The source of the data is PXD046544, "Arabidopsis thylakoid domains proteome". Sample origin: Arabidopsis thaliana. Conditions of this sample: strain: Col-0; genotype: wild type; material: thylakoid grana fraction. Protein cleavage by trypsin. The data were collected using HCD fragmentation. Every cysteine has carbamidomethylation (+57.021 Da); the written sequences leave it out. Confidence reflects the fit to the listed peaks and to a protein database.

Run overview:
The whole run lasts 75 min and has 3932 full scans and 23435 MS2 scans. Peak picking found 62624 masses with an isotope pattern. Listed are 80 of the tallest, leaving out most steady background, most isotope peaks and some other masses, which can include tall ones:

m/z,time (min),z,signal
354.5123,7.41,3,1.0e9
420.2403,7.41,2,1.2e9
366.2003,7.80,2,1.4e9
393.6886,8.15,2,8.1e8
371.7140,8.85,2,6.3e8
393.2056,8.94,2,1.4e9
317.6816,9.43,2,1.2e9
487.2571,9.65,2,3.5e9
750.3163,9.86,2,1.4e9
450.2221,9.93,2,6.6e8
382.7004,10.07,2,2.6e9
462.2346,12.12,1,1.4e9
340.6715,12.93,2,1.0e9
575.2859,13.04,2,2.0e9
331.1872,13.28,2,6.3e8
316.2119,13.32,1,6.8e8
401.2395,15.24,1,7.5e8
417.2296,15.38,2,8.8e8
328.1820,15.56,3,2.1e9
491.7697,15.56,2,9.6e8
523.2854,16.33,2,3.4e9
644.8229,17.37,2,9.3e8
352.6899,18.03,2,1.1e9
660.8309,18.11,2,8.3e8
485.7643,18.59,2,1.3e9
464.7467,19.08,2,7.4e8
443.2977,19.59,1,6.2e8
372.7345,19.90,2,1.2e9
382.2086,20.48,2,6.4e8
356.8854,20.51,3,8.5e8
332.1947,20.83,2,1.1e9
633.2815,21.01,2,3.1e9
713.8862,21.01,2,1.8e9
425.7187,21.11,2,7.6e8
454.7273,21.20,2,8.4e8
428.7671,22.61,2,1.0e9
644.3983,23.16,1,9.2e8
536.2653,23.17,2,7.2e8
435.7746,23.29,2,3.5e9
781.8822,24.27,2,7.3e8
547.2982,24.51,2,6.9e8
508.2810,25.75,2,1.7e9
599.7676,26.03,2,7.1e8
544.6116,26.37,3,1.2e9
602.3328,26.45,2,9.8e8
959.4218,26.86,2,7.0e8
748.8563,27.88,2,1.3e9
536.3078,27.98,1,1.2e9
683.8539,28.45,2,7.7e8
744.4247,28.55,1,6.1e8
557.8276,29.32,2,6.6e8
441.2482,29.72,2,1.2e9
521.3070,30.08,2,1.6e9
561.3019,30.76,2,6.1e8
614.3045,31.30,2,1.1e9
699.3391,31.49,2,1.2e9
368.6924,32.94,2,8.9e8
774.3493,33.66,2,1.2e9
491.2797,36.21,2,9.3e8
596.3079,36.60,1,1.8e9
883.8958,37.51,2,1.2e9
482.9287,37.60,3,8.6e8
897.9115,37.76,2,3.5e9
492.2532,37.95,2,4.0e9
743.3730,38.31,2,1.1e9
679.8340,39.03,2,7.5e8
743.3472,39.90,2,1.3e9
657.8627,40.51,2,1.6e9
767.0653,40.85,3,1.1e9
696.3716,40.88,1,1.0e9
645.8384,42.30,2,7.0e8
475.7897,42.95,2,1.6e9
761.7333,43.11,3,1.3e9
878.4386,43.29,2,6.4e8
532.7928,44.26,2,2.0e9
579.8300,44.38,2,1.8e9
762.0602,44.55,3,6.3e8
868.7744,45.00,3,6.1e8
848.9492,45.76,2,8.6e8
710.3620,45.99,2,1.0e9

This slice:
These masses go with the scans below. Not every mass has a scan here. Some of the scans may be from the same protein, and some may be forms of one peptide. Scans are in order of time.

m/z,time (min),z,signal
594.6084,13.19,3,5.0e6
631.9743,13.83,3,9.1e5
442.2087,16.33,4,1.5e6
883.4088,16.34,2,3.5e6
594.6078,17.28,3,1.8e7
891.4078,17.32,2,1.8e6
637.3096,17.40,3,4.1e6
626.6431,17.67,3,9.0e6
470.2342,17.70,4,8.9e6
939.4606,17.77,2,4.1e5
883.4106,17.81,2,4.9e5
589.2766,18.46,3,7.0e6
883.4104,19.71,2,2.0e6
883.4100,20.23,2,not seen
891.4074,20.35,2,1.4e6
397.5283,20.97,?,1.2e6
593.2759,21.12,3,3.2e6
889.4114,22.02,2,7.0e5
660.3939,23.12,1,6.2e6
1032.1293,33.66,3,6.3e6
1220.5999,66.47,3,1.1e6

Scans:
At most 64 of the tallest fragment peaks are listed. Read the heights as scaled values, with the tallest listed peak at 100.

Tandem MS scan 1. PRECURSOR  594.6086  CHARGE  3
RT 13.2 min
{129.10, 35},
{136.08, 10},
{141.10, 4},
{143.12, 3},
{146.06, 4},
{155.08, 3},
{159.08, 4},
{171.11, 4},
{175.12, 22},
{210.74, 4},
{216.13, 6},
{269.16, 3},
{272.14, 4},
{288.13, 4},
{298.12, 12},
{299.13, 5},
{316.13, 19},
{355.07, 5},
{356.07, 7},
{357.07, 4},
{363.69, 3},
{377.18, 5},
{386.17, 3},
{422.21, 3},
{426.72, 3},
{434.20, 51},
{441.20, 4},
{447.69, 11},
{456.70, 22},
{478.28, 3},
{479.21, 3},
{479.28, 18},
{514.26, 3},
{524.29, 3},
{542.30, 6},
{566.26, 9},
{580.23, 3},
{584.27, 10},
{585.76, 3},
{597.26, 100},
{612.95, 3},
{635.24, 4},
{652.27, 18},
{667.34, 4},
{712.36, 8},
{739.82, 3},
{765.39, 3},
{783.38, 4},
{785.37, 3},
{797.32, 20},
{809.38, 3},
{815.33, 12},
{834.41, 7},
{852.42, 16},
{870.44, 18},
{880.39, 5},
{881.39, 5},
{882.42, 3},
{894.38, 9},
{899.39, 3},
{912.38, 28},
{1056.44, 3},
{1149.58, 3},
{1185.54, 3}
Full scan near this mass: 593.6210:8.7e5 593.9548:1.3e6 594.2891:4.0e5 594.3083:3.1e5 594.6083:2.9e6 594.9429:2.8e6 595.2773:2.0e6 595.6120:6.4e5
Peptide: ASKPTGPSGSPW(diox)YGSDR
How sure: 0.90
Source protein: a variant or close relative of Chlorophyll a-b binding protein 2, chloroplastic (LHCB1.1, P0CJ48)
Explained peaks:
175.12,y1 +R
377.18,y3 +SD
434.20,y4 +G
597.26,y5 +Y
299.13,y5 2+
815.33,y6 +W(diox)
912.38,y7 +P
456.70,y7 2+
1056.44,y9 +GS
159.08,b2 +AS
542.30,b6
363.69,b8 2+ +PS
870.44,b10 +GS
580.23,y5-NH3
797.32,y6-H2O
894.38,y7-H2O
447.69,y7-H2O 2+
269.16,b3-H2O
524.29,b6-H2O
765.39,b9-H2O
852.42,b10-H2O
426.72,b10-H2O 2+
584.27,b12-H2O 2+
155.08,int(GP)
216.13,int(SK)
288.13,int(PW(diox)-CO)
316.13,int(PW(diox))
136.08,Y immonium

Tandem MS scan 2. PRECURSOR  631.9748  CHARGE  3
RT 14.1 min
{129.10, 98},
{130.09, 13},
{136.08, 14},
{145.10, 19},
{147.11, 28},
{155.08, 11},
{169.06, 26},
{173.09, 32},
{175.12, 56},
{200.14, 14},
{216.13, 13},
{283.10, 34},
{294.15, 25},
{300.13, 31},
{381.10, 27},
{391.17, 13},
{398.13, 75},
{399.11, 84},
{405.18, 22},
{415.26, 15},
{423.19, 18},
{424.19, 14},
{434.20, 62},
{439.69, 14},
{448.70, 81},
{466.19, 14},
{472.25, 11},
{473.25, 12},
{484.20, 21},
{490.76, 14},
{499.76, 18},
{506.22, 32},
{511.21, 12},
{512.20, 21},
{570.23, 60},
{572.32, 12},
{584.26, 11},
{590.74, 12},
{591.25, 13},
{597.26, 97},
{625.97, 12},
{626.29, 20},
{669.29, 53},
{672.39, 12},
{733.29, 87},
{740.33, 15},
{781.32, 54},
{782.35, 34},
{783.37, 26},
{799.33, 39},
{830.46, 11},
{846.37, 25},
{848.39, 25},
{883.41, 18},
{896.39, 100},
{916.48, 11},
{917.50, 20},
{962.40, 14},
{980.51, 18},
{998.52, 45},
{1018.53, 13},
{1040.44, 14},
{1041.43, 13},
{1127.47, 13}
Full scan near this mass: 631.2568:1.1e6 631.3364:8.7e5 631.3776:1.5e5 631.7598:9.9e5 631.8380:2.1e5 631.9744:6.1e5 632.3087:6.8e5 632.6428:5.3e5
Against scan 1, this peptide measures about 112.10 Da heavier. The peaks in common include that scan's y1, y4 and y5.
Peptide: KASKPTGPSGSPW(ox)YGSDR
How sure: 0.90
Source protein: a variant or close relative of Chlorophyll a-b binding protein 2, chloroplastic (LHCB1.1, P0CJ48)
Explained peaks:
175.12,y1 +R
434.20,y4 +GSD
597.26,y5 +Y
799.33,y6 +W(ox)
896.39,y7 +P
448.70,y7 2+
1040.44,y9 +GS
1127.47,y10 +S
740.33,y14 2+
883.41,y17 2+ +ASK
200.14,b2 +KA
415.26,b4 +SK
998.52,b11
499.76,b11 2+
781.32,y6-H2O
391.17,y6-H2O 2+
439.69,y7-H2O 2+
980.51,b11-H2O
490.76,b11-H2O 2+
625.97,prec-H2O 3+
626.29,prec-NH3 3+
136.08,Y immonium

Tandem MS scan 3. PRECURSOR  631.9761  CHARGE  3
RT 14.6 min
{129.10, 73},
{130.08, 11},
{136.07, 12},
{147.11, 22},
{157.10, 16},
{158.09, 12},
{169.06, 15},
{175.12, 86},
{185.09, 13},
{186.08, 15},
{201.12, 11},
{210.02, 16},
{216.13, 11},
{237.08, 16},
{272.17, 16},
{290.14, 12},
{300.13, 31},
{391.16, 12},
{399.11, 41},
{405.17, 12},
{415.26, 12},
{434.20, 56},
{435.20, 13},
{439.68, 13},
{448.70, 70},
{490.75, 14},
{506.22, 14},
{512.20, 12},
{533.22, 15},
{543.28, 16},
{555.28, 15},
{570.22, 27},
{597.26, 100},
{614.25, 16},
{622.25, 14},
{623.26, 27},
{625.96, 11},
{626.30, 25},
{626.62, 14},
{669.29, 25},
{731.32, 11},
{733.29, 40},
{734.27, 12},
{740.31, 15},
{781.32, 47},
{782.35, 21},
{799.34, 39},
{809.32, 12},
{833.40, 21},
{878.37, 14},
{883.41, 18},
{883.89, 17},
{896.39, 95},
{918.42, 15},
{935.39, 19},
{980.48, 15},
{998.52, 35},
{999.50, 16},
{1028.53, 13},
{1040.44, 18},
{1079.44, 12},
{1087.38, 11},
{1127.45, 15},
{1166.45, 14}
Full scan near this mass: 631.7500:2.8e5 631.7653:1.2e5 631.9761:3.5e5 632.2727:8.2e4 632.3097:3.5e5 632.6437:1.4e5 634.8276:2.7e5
Same precursor as scan 2. Shared peaks include scan 2's y1, y4, y5, y6, y7, y7 2+, y9 and y17 2+.
Peptide: KASKPTGPSGSPW(ox)YGSDR
How sure: 0.90
Source protein: a variant or close relative of Chlorophyll a-b binding protein 2, chloroplastic (LHCB1.1, P0CJ48)
Explained peaks:
175.12,y1 +R
290.14,y2 +D
434.20,y4 +GS
597.26,y5 +Y
799.34,y6 +W(ox)
896.39,y7 +P
448.70,y7 2+
1040.44,y9 +GS
883.41,y17 2+
998.52,b11
158.09,y1-NH3
781.32,y6-H2O
731.32,y14-H2O 2+
626.30,prec-NH3 3+
157.10,int(PS-CO)
185.09,int(PS)
216.13,int(SK)
300.13,int(PW(ox))
136.07,Y immonium

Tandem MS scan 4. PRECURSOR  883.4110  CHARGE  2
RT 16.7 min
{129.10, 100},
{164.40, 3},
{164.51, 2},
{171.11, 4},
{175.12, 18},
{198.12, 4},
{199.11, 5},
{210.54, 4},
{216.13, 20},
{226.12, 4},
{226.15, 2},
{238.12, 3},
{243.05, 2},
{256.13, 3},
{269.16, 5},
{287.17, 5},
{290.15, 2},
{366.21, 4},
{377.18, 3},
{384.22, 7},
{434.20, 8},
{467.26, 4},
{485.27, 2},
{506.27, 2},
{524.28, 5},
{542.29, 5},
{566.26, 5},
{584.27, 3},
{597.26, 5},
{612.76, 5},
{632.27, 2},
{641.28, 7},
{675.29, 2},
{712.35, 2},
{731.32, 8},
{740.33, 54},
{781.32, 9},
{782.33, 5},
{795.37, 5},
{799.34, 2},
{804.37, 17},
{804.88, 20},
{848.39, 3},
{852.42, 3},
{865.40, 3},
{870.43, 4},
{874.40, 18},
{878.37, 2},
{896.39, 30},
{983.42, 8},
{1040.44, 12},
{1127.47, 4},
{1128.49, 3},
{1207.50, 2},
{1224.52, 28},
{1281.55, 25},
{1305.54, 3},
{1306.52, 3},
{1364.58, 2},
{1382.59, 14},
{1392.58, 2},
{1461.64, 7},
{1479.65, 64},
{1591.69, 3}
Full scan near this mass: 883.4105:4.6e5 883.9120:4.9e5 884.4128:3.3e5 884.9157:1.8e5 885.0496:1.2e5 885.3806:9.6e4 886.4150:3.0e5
Relative to scan 2, this peptide measures about 128.10 Da lighter. Recurring here: scan 2's y1, y4, y5, y6, y7, y9, y10 and y14 2+. Shifted by that mass: scan 2's b4 to 287.17 (b3 here), b11 to 870.43 (b10 here).
Peptide: ASKPTGPSGSPW(ox)YGSDR
How sure: 0.90
Source protein: a variant or close relative of Chlorophyll a-b binding protein 2, chloroplastic (LHCB1.1, P0CJ48)
Explained peaks:
175.12,y1 +R
290.15,y2 +D
377.18,y3 +S
434.20,y4 +G
597.26,y5 +Y
799.34,y6 +W(ox)
896.39,y7 +P
983.42,y8 +S
1040.44,y9 +G
1127.47,y10 +S
1224.52,y11 +P
612.76,y11 2+
1281.55,y12 +G
641.28,y12 2+
1382.59,y13 +T
1479.65,y14 +P
740.33,y14 2+
804.37,y15 2+ +K
287.17,b3 +ASK
384.22,b4 +P
485.27,b5 +T
542.29,b6 +G
870.43,b10
1591.69,b16
781.32,y6-H2O
878.37,y7-H2O
1207.50,y11-NH3
632.27,y12-H2O 2+
1364.58,y13-H2O
1461.64,y14-H2O
731.32,y14-H2O 2+
795.37,y15-H2O 2+
269.16,b3-H2O
366.21,b4-H2O
467.26,b5-H2O
524.28,b6-H2O
852.42,b10-H2O
874.40,prec-H2O 2+
171.11,int(PT-CO)
198.12,int(SK-H2O)
199.11,int(PT)
216.13,int(SK)
226.15,int(KP)
238.12,int(PTG-H2O)
256.13,int(PTG)
804.88,y15 2+ isotope

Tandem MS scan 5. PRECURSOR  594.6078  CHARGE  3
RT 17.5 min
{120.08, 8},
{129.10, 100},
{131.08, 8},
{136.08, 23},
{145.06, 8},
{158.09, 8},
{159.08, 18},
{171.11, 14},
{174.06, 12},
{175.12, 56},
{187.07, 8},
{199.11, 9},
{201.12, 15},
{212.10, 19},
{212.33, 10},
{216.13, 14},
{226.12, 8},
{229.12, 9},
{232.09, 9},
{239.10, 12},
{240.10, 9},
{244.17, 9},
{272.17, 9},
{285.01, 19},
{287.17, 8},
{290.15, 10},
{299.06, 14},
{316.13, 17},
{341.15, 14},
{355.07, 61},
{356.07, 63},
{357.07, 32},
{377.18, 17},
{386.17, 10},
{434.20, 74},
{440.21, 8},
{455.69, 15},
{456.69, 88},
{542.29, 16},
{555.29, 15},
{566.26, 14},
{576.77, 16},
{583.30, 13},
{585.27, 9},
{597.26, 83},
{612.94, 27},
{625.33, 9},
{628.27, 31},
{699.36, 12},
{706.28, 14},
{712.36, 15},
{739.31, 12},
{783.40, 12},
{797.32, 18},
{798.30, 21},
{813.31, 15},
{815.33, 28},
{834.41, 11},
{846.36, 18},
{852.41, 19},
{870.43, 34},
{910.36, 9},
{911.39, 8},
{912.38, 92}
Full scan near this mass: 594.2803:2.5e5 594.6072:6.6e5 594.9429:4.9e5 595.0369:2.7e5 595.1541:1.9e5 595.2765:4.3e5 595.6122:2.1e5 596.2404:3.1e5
Same precursor as scan 1, but 4 min later. Shared peaks include that scan's b10, y1, y3, y4, y5, y6, y7 and y7 2+.
Peptide: ASKPTGPSGSPW(diox)YGSDR
How sure: 0.90
Source protein: a variant or close relative of Chlorophyll a-b binding protein 2, chloroplastic (LHCB1.1, P0CJ48)
Explained peaks:
175.12,y1 +R
290.15,y2 +D
377.18,y3 +S
434.20,y4 +G
597.26,y5 +Y
815.33,y6 +W(diox)
912.38,y7 +P
456.69,y7 2+
159.08,b2 +AS
287.17,b3 +K
542.29,b6 +PTG
783.40,b9 +PSG
870.43,b10 +S
158.09,y1-NH3
797.32,y6-H2O
798.30,y6-NH3
739.31,y14-H2O 2+
852.41,b10-H2O
131.08,a2
145.06,int(SG)
171.11,int(PT-CO)
199.11,int(PT)
216.13,int(SK)
232.09,int(SGS)
316.13,int(PW(diox))
440.21,int(PTGPS)
136.08,Y immonium

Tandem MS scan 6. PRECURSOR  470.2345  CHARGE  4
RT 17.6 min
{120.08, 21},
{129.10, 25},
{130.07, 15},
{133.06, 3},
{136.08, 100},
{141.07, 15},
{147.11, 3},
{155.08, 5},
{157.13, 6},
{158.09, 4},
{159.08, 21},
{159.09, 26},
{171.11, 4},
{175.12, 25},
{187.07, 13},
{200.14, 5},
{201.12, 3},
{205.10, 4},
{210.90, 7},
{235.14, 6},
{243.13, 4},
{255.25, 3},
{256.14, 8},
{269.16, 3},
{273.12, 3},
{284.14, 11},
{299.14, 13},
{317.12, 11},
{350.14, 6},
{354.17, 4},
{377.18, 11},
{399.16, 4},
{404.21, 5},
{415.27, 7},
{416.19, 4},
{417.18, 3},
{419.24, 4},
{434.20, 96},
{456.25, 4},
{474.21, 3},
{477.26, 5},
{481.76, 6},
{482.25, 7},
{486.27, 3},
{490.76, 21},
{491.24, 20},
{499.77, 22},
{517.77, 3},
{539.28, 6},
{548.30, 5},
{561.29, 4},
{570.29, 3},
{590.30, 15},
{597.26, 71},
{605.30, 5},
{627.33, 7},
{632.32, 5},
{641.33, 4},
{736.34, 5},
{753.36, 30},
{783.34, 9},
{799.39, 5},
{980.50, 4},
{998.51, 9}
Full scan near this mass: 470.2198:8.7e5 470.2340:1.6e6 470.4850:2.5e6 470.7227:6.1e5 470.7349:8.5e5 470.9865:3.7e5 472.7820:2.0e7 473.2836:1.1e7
Relative to scan 2, this peptide measures about 15.99 Da lighter. Shared peaks include that scan's b2, b4, b11, b11 2+, y1, y4 and y5. Shifted by that mass: that scan's y6 to 783.34.
Peptide: KASKPTGPSGSPWYGSDR
How sure: 0.99
Source protein: a variant or close relative of Chlorophyll a-b binding protein 2, chloroplastic (LHCB1.1, P0CJ48)
Explained peaks:
175.12,y1 +R
377.18,y3 +SD
434.20,y4 +G
597.26,y5 +Y
299.14,y5 2+
783.34,y6 +W
200.14,b2 +KA
415.27,b4 +SK
456.25,b10 2+
998.51,b11 +S
499.77,b11 2+
548.30,b12 2+ +P
641.33,b13 2+ +W
482.25,b14 3+ +Y
158.09,y1-NH3
273.12,y2-NH3
416.19,y4-H2O
417.18,y4-NH3
269.16,b3-H2O
980.50,b11-H2O
490.76,b11-H2O 2+
491.24,b11-NH3 2+
539.28,b12-H2O 2+
632.32,b13-H2O 2+
141.07,int(AS-H2O)
155.08,int(GP)
159.08,int(AS)
256.14,int(PW-CO)
284.14,int(PW)
136.08,Y immonium
159.09,W immonium

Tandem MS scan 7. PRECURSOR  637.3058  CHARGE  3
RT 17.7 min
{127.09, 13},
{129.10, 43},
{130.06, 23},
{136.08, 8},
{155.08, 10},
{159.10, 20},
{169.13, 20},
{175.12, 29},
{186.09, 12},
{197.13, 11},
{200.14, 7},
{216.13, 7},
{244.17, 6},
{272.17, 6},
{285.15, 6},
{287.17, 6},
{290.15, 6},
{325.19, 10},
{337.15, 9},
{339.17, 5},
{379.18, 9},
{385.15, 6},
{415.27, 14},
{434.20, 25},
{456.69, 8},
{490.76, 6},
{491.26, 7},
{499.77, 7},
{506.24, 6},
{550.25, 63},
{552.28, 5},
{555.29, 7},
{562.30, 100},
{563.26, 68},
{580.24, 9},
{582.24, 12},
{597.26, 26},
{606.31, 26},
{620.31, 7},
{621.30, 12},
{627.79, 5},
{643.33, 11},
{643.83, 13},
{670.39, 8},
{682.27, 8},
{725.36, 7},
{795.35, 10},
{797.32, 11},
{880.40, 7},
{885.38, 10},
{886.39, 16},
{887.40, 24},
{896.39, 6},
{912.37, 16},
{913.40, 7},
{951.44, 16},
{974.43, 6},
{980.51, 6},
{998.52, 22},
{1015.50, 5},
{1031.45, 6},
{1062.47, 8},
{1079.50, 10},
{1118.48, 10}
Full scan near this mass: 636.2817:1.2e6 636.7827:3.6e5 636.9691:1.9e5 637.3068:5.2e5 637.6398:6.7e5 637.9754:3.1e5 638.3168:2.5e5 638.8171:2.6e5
Against scan 6, the neutral mass is about 31.99 Da heavier. The peaks in common include that scan's b2, b4, b11, b11 2+, y1, y4 and y5.
Peptide: KASKPTGPSGSPW(diox)YGSDR
How sure: 0.90
Source protein: a variant or close relative of Chlorophyll a-b binding protein 2, chloroplastic (LHCB1.1, P0CJ48)
Explained peaks:
175.12,y1 +R
290.15,y2 +D
434.20,y4 +GS
597.26,y5 +Y
912.37,y7 +PW(diox)
456.69,y7 2+
200.14,b2 +KA
287.17,b3 +S
415.27,b4 +K
670.39,b7 +PTG
998.52,b11
499.77,b11 2+
580.24,y5-NH3
797.32,y6-H2O
980.51,b11-H2O
490.76,b11-H2O 2+
491.26,b11-NH3 2+
136.08,Y immonium

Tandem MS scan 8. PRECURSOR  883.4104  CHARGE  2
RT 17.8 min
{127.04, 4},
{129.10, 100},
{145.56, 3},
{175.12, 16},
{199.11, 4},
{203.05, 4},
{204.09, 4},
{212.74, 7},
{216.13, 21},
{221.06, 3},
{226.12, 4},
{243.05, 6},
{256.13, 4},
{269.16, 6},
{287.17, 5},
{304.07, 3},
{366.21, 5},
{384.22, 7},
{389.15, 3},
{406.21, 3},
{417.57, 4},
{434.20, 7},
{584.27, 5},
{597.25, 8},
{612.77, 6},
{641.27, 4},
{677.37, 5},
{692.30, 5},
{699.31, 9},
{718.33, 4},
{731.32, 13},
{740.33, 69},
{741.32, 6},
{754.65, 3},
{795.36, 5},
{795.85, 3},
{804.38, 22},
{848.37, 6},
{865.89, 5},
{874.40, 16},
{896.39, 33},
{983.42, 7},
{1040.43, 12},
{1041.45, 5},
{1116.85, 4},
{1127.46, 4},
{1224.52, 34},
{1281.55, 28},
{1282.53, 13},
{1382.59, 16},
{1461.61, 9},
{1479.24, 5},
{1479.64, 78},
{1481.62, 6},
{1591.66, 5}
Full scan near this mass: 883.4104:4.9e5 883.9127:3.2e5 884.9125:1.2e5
The same precursor as scan 4. Shared peaks include that scan's y11, y11 2+, y12, y12 2+, y13, y14, y14 2+ and y15 2+.
Peptide: ASKPTGPSGSPW(ox)YGSDR
How sure: 0.60
Other contenders: ASKPTGPSGSP(ox)WYGSDR (confidence 0.10)
Source protein: a variant or close relative of Chlorophyll a-b binding protein 2, chloroplastic (LHCB1.1, P0CJ48), if the peptide is right
Explained peaks, assuming the first:
175.12,y1 +R
434.20,y4 +GSD
597.25,y5 +Y
896.39,y7 +PW(ox)
983.42,y8 +S
1040.43,y9 +G
1127.46,y10 +S
1224.52,y11 +P
612.77,y11 2+
1281.55,y12 +G
641.27,y12 2+
1382.59,y13 +T
1479.64,y14 +P
740.33,y14 2+
804.38,y15 2+ +K
287.17,b3 +ASK
384.22,b4 +P
731.32,y14-H2O 2+
795.36,y15-H2O 2+
269.16,b3-H2O
366.21,b4-H2O
874.40,prec-H2O 2+
199.11,int(PT)
216.13,int(SK)
256.13,int(PTG)

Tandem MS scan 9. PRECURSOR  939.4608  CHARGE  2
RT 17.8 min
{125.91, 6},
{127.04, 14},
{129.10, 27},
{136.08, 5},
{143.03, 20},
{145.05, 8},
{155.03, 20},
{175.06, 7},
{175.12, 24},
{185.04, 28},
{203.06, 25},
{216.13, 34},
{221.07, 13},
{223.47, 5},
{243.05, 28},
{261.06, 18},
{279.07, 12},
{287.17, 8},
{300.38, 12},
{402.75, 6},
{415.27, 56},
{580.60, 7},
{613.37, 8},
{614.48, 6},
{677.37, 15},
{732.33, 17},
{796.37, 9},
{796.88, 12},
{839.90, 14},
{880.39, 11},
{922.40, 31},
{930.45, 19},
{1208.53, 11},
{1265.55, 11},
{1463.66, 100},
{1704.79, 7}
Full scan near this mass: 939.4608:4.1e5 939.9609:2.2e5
Relative to scan 2, the neutral mass is about 16.00 Da lighter. Recurring here: that scan's b4 and y1. Shifted by that mass, divided by the ion's charge: scan 2's y7 to 880.39, y14 2+ to 732.33.
Peptide: KASKPTGPSGSPWYGSDR
How sure: 0.90
Source protein: a variant or close relative of Chlorophyll a-b binding protein 2, chloroplastic (LHCB1.1, P0CJ48)
Explained peaks:
175.12,y1 +R
880.39,y7
1208.53,y11
1265.55,y12 +G
1463.66,y14 +PT
732.33,y14 2+
796.37,y15 2+ +K
839.90,y16 2+ +S
287.17,b3 +KAS
415.27,b4 +K
613.37,b6 +PT
930.45,prec-H2O 2+
216.13,int(SK)
136.08,Y immonium

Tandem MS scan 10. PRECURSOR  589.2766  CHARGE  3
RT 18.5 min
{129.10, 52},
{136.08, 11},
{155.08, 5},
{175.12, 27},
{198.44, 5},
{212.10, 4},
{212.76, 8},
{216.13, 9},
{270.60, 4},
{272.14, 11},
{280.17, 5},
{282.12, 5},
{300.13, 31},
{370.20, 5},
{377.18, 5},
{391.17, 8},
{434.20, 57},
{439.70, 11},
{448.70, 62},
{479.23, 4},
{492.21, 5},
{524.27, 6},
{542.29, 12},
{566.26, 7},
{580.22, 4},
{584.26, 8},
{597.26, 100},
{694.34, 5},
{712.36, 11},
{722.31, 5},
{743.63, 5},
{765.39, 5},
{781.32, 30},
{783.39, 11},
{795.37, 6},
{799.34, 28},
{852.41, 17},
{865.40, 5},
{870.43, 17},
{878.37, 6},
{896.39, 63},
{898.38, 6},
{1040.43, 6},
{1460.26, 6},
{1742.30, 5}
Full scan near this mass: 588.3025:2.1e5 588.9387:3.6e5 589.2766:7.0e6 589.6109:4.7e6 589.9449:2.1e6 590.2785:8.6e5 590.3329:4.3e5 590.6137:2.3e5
The same neutral mass as scan 4, in a different charge state, but 2 min later. The peaks in common include that scan's b10, y1, y3, y4, y5, y6, y7 and y9.
Peptide: ASKPTGPSGSPW(ox)YGSDR
How sure: 0.75
Source protein: a variant or close relative of Chlorophyll a-b binding protein 2, chloroplastic (LHCB1.1, P0CJ48), if the peptide is right
Explained peaks:
175.12,y1 +R
377.18,y3 +SD
434.20,y4 +G
597.26,y5 +Y
799.34,y6 +W(ox)
896.39,y7 +P
448.70,y7 2+
492.21,y8 2+ +S
1040.43,y9 +G
542.29,b6
870.43,b10
272.14,y2-H2O
781.32,y6-H2O
391.17,y6-H2O 2+
878.37,y7-H2O
439.70,y7-H2O 2+
795.37,y15-H2O 2+
524.27,b6-H2O
765.39,b9-H2O
852.41,b10-H2O
155.08,int(GP)
216.13,int(SK)
300.13,int(PW(ox))
136.08,Y immonium

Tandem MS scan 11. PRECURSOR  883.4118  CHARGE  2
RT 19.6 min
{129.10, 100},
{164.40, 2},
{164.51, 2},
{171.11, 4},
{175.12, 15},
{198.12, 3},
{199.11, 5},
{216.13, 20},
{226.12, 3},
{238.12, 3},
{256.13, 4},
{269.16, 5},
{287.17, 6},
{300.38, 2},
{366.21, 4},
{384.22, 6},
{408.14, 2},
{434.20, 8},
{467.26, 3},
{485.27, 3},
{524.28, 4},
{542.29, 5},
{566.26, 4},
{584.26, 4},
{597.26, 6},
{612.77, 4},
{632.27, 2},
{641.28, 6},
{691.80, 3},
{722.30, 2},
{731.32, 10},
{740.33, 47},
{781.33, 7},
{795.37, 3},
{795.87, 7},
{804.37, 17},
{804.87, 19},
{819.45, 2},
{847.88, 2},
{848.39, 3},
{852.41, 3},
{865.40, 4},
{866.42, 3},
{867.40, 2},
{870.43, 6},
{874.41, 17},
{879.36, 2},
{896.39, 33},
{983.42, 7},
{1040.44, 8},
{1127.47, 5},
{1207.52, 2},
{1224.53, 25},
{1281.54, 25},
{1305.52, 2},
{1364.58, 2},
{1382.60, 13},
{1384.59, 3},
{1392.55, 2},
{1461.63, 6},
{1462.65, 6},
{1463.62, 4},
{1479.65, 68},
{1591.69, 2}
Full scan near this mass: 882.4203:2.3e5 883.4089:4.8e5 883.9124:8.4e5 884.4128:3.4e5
Same precursor as scan 4, but 3 min later. The peaks in common include that scan's y11, y11 2+, y12, y12 2+, y13, y14, y14 2+ and y15 2+.
Peptide: ASKPTGPSGSPW(ox)YGSDR
How sure: 0.65
Other contenders: ASKPTGPSGSP(ox)WYGSDR (confidence 0.10)
Source protein: a variant or close relative of Chlorophyll a-b binding protein 2, chloroplastic (LHCB1.1, P0CJ48), if the peptide is right
Explained peaks, assuming the first:
175.12,y1 +R
434.20,y4 +GSD
597.26,y5 +Y
896.39,y7 +PW(ox)
983.42,y8 +S
1040.44,y9 +G
1127.47,y10 +S
1224.53,y11 +P
612.77,y11 2+
1281.54,y12 +G
641.28,y12 2+
1382.60,y13 +T
691.80,y13 2+
1479.65,y14 +P
740.33,y14 2+
804.37,y15 2+ +K
847.88,y16 2+ +S
287.17,b3 +ASK
384.22,b4 +P
485.27,b5 +T
542.29,b6 +G
870.43,b10
1591.69,b16
781.33,y6-H2O
879.36,y7-NH3
632.27,y12-H2O 2+
1364.58,y13-H2O
1461.63,y14-H2O
731.32,y14-H2O 2+
795.37,y15-H2O 2+
795.87,y15-NH3 2+
269.16,b3-H2O
366.21,b4-H2O
467.26,b5-H2O
524.28,b6-H2O
852.41,b10-H2O
874.41,prec-H2O 2+
171.11,int(PT-CO)
198.12,int(SK-H2O)
199.11,int(PT)
216.13,int(SK)
238.12,int(PTG-H2O)
256.13,int(PTG)
804.87,y15 2+ isotope

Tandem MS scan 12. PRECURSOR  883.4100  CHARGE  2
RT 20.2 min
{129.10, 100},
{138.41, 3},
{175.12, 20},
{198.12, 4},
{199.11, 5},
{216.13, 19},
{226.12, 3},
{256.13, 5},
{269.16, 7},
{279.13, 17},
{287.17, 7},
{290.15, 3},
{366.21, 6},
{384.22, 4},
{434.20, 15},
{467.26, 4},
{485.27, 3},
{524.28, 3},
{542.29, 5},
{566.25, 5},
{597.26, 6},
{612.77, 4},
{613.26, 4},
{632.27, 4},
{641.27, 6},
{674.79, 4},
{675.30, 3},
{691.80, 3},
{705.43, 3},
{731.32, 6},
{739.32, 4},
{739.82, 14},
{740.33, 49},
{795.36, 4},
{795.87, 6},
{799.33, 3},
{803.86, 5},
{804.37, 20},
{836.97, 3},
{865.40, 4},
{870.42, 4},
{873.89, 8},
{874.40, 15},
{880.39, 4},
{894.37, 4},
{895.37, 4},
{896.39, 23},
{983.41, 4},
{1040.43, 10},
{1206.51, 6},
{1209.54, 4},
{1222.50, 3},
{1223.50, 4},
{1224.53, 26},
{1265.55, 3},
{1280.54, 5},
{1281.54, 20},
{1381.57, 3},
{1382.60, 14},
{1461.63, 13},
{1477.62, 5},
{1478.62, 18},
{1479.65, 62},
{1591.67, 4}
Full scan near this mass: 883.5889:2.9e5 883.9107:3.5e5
The same precursor as scan 4, but 4 min later. The peaks in common include that scan's y11, y11 2+, y12, y12 2+, y13, y14, y14 2+ and y15 2+.
Peptide: ASKPTGPSGSPW(ox)YGSDR
How sure: 0.75
Source protein: a variant or close relative of Chlorophyll a-b binding protein 2, chloroplastic (LHCB1.1, P0CJ48), if the peptide is right
Explained peaks:
175.12,y1 +R
290.15,y2 +D
434.20,y4 +GS
597.26,y5 +Y
799.33,y6 +W(ox)
896.39,y7 +P
983.41,y8 +S
1040.43,y9 +G
1224.53,y11 +PS
612.77,y11 2+
1281.54,y12 +G
641.27,y12 2+
1382.60,y13 +T
691.80,y13 2+
1479.65,y14 +P
740.33,y14 2+
804.37,y15 2+ +K
287.17,b3 +ASK
384.22,b4 +P
485.27,b5 +T
542.29,b6 +G
870.42,b10
1206.51,y11-H2O
632.27,y12-H2O 2+
1461.63,y14-H2O
731.32,y14-H2O 2+
795.36,y15-H2O 2+
795.87,y15-NH3 2+
269.16,b3-H2O
366.21,b4-H2O
467.26,b5-H2O
524.28,b6-H2O
874.40,prec-H2O 2+
198.12,int(SK-H2O)
199.11,int(PT)
216.13,int(SK)
256.13,int(PTG)

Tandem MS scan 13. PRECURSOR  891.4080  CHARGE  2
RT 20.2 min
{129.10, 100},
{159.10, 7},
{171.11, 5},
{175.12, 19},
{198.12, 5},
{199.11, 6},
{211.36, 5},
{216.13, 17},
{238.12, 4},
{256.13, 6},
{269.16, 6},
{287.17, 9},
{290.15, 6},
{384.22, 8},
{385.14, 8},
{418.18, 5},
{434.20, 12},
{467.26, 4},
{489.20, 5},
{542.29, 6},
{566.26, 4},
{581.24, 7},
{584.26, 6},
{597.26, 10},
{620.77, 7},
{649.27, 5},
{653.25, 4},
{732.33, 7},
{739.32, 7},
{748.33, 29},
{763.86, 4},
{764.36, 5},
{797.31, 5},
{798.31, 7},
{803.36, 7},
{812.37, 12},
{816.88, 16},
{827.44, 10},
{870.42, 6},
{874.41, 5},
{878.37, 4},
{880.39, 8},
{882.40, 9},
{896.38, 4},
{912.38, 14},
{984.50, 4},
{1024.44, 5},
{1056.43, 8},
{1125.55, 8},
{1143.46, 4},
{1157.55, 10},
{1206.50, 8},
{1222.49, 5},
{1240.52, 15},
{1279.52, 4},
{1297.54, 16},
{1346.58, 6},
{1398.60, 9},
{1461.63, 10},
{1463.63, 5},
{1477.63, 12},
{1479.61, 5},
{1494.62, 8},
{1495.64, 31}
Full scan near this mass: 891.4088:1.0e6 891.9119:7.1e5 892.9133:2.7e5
The same neutral mass as scan 5, in a different charge state, but 3 min later. Shared peaks include scan 5's b3, b6, b10, y1, y2, y4, y5 and y7.
Peptide: ASKPTGPSGSPW(diox)YGSDR
How sure: 0.90
Source protein: a variant or close relative of Chlorophyll a-b binding protein 2, chloroplastic (LHCB1.1, P0CJ48)
Explained peaks:
175.12,y1 +R
290.15,y2 +D
434.20,y4 +GS
597.26,y5 +Y
912.38,y7 +PW(diox)
1056.43,y9 +GS
1143.46,y10 +S
1240.52,y11 +P
620.77,y11 2+
1297.54,y12 +G
649.27,y12 2+
1398.60,y13 +T
1495.64,y14 +P
748.33,y14 2+
812.37,y15 2+ +K
287.17,b3 +ASK
384.22,b4 +P
542.29,b6 +TG
870.42,b10
797.31,y6-H2O
798.31,y6-NH3
1279.52,y12-H2O
1477.63,y14-H2O
739.32,y14-H2O 2+
803.36,y15-H2O 2+
269.16,b3-H2O
467.26,b5-H2O
584.26,b12-H2O 2+
882.40,prec-H2O 2+
171.11,int(PT-CO)
198.12,int(SK-H2O)
199.11,int(PT)
216.13,int(SK)
238.12,int(PTG-H2O)
256.13,int(PTG)

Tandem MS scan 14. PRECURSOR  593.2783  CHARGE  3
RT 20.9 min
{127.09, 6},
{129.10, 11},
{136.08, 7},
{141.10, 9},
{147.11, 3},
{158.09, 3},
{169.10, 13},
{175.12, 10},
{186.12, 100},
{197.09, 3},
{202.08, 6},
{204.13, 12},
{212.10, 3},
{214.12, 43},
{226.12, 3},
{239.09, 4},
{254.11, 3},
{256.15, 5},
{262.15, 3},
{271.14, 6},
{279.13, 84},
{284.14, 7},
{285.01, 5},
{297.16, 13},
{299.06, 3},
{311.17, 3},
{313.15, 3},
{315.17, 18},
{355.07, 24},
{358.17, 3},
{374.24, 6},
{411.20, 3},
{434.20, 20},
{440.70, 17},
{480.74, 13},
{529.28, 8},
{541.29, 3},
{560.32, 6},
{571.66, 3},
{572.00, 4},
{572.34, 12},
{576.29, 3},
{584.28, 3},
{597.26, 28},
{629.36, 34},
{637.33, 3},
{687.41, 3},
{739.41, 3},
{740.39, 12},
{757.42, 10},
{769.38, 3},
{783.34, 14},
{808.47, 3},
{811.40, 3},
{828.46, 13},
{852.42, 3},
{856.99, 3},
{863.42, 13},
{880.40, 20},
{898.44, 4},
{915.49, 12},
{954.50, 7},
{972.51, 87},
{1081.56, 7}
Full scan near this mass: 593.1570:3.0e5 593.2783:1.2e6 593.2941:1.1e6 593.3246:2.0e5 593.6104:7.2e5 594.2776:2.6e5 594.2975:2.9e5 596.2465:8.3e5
Peptide: (fo)-ASKPTGPSGSPWYGSDR
How sure: 0.20
Other contenders: ASK(fo)PTGPSGSPWYGSDR (confidence 0.10); AS(fo)KPTGPSGSPWYGSDR (confidence 0.05)
Source protein: a variant or close relative of Chlorophyll a-b binding protein 2, chloroplastic (LHCB1.1, P0CJ48), if the peptide is right
Explained peaks, assuming the first:
175.12,y1 +R
434.20,y4 +GSD
597.26,y5 +Y
783.34,y6 +W
880.40,y7 +P
440.70,y7 2+
315.17,b3 +(fo)-ASK
811.40,b9
158.09,y1-NH3
297.16,b3-H2O
136.08,Y immonium

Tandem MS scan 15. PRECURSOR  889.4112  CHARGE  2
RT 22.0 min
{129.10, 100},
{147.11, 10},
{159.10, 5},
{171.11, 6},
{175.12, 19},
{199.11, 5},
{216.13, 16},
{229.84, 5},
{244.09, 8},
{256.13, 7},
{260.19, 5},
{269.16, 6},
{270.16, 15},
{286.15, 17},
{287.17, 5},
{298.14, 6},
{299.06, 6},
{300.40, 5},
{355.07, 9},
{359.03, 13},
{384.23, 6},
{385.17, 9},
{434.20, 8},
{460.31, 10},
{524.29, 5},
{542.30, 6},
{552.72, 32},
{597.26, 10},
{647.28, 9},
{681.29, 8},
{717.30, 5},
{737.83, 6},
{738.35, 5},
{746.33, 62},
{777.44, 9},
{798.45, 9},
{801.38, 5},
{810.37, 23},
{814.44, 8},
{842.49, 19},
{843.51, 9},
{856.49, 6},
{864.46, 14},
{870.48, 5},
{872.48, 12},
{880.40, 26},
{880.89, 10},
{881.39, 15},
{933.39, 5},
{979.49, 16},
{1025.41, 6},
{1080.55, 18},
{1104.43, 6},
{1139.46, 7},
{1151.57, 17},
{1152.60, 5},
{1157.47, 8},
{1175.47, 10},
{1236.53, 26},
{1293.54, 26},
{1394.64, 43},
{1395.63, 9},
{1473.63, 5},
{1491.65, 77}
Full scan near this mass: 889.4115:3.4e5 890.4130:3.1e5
Peptide: ASKPTGPS(fo)GSPWYGSDR
How sure: 0.45
Other contenders: ASKPTGPSGS(fo)PWYGSDR (confidence 0.45)
Source protein: a variant or close relative of Chlorophyll a-b binding protein 2, chloroplastic (LHCB1.1, P0CJ48)
Explained peaks, assuming the first:
175.12,y1 +R
434.20,y4 +GSD
597.26,y5 +Y
880.40,y7 +PW
1139.46,y10 +S(fo)GS
1236.53,y11 +P
1293.54,y12 +G
647.28,y12 2+
1491.65,y14 +PT
746.33,y14 2+
810.37,y15 2+ +K
287.17,b3 +ASK
384.23,b4 +P
542.30,b6 +TG
1473.63,y14-H2O
801.38,y15-H2O 2+
269.16,b3-H2O
524.29,b6-H2O
881.39,b10-NH3
880.89,prec-NH3 2+
171.11,int(PT-CO)
199.11,int(PT)
216.13,int(SK)
256.13,int(PTG)

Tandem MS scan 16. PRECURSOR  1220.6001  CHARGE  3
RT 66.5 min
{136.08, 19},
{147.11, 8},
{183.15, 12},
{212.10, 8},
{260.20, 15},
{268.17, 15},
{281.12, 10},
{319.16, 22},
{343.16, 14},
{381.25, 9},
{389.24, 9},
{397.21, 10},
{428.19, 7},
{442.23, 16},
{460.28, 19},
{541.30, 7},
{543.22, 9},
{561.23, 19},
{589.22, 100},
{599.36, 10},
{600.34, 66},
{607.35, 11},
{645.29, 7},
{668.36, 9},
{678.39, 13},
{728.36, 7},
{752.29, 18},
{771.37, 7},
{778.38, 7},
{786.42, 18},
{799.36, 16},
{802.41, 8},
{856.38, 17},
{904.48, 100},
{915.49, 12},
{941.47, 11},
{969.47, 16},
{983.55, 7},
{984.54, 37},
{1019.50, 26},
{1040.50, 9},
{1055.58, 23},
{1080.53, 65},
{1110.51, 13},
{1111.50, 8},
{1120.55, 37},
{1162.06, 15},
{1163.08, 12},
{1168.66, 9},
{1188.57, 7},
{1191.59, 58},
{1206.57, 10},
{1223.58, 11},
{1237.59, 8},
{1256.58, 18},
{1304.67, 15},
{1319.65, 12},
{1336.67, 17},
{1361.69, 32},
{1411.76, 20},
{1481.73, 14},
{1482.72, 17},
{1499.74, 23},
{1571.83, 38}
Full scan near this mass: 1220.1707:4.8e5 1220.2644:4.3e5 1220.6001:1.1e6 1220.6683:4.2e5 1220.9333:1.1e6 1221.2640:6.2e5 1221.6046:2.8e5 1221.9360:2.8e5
Peptide: VPGN(deam)GPLGEAEDLLYPGGSFDPLGLATDPEAFAELK via the M+2 peak
How sure: 0.90
Source protein: a variant or close relative of Chlorophyll a-b binding protein 2, chloroplastic (LHCB1.1, P0CJ48)
Explained peaks:
147.11,y1 +K
260.20,y2 +L
389.24,y3 +E
460.28,y4 +A
607.35,y5 +F
904.48,y8 +PEA
1019.50,y9 +D
1120.55,y10 +T
1191.59,y11 +A
1304.67,y12 +L
1361.69,y13 +G
1571.83,y15 +PL
786.42,y15 2+
212.10,int(PGG)
268.17,int(GPL)
381.25,int(PLGL)
397.21,int(PLGE)
561.23,int(PGGSFD)
136.08,Y immonium

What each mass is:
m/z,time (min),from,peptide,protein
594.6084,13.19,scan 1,ASKPTGPSGSPW(diox)YGSDR,a variant or close relative of LHCB1.1
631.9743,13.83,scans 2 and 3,KASKPTGPSGSPW(ox)YGSDR,a variant or close relative of LHCB1.1
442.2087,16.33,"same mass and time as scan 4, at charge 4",ASKPTGPSGSPW(ox)YGSDR,a variant or close relative of LHCB1.1
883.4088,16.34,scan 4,ASKPTGPSGSPW(ox)YGSDR,a variant or close relative of LHCB1.1
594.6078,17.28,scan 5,ASKPTGPSGSPW(diox)YGSDR,a variant or close relative of LHCB1.1
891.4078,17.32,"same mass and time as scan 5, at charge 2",ASKPTGPSGSPW(diox)YGSDR,a variant or close relative of LHCB1.1
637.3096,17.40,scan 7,KASKPTGPSGSPW(diox)YGSDR,a variant or close relative of LHCB1.1
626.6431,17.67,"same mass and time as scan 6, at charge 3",KASKPTGPSGSPWYGSDR,a variant or close relative of LHCB1.1
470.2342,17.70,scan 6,KASKPTGPSGSPWYGSDR,a variant or close relative of LHCB1.1
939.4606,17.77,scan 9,KASKPTGPSGSPWYGSDR,a variant or close relative of LHCB1.1
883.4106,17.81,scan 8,ASKPTGPSGSPW(ox)YGSDR (uncertain),"a variant or close relative of LHCB1.1, if the peptide is right"
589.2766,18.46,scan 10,ASKPTGPSGSPW(ox)YGSDR (uncertain),"a variant or close relative of LHCB1.1, if the peptide is right"
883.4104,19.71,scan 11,ASKPTGPSGSPW(ox)YGSDR (uncertain),"a variant or close relative of LHCB1.1, if the peptide is right"
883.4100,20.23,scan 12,ASKPTGPSGSPW(ox)YGSDR (uncertain),"a variant or close relative of LHCB1.1, if the peptide is right"
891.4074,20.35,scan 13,ASKPTGPSGSPW(diox)YGSDR,a variant or close relative of LHCB1.1
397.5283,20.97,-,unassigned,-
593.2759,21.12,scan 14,(fo)-ASKPTGPSGSPWYGSDR (only a guess),"a variant or close relative of LHCB1.1, if the peptide is right"
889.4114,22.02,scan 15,ASKPTGPS(fo)GSPWYGSDR (site uncertain),a variant or close relative of LHCB1.1
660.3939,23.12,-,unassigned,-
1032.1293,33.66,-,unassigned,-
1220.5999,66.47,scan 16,VPGN(deam)GPLGEAEDLLYPGGSFDPLGLATDPEAFAELK via the M+2 peak,a variant or close relative of LHCB1.1

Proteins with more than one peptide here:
- Scans 1, 2, 3, 4, 5, 6, 7, 9, 13, 15 and 16: 3 peptides of Chlorophyll a-b binding protein 2, chloroplastic (LHCB1.1, P0CJ48) or of its close relatives. Scans 8, 10, 11, 12 and 14 may belong here too.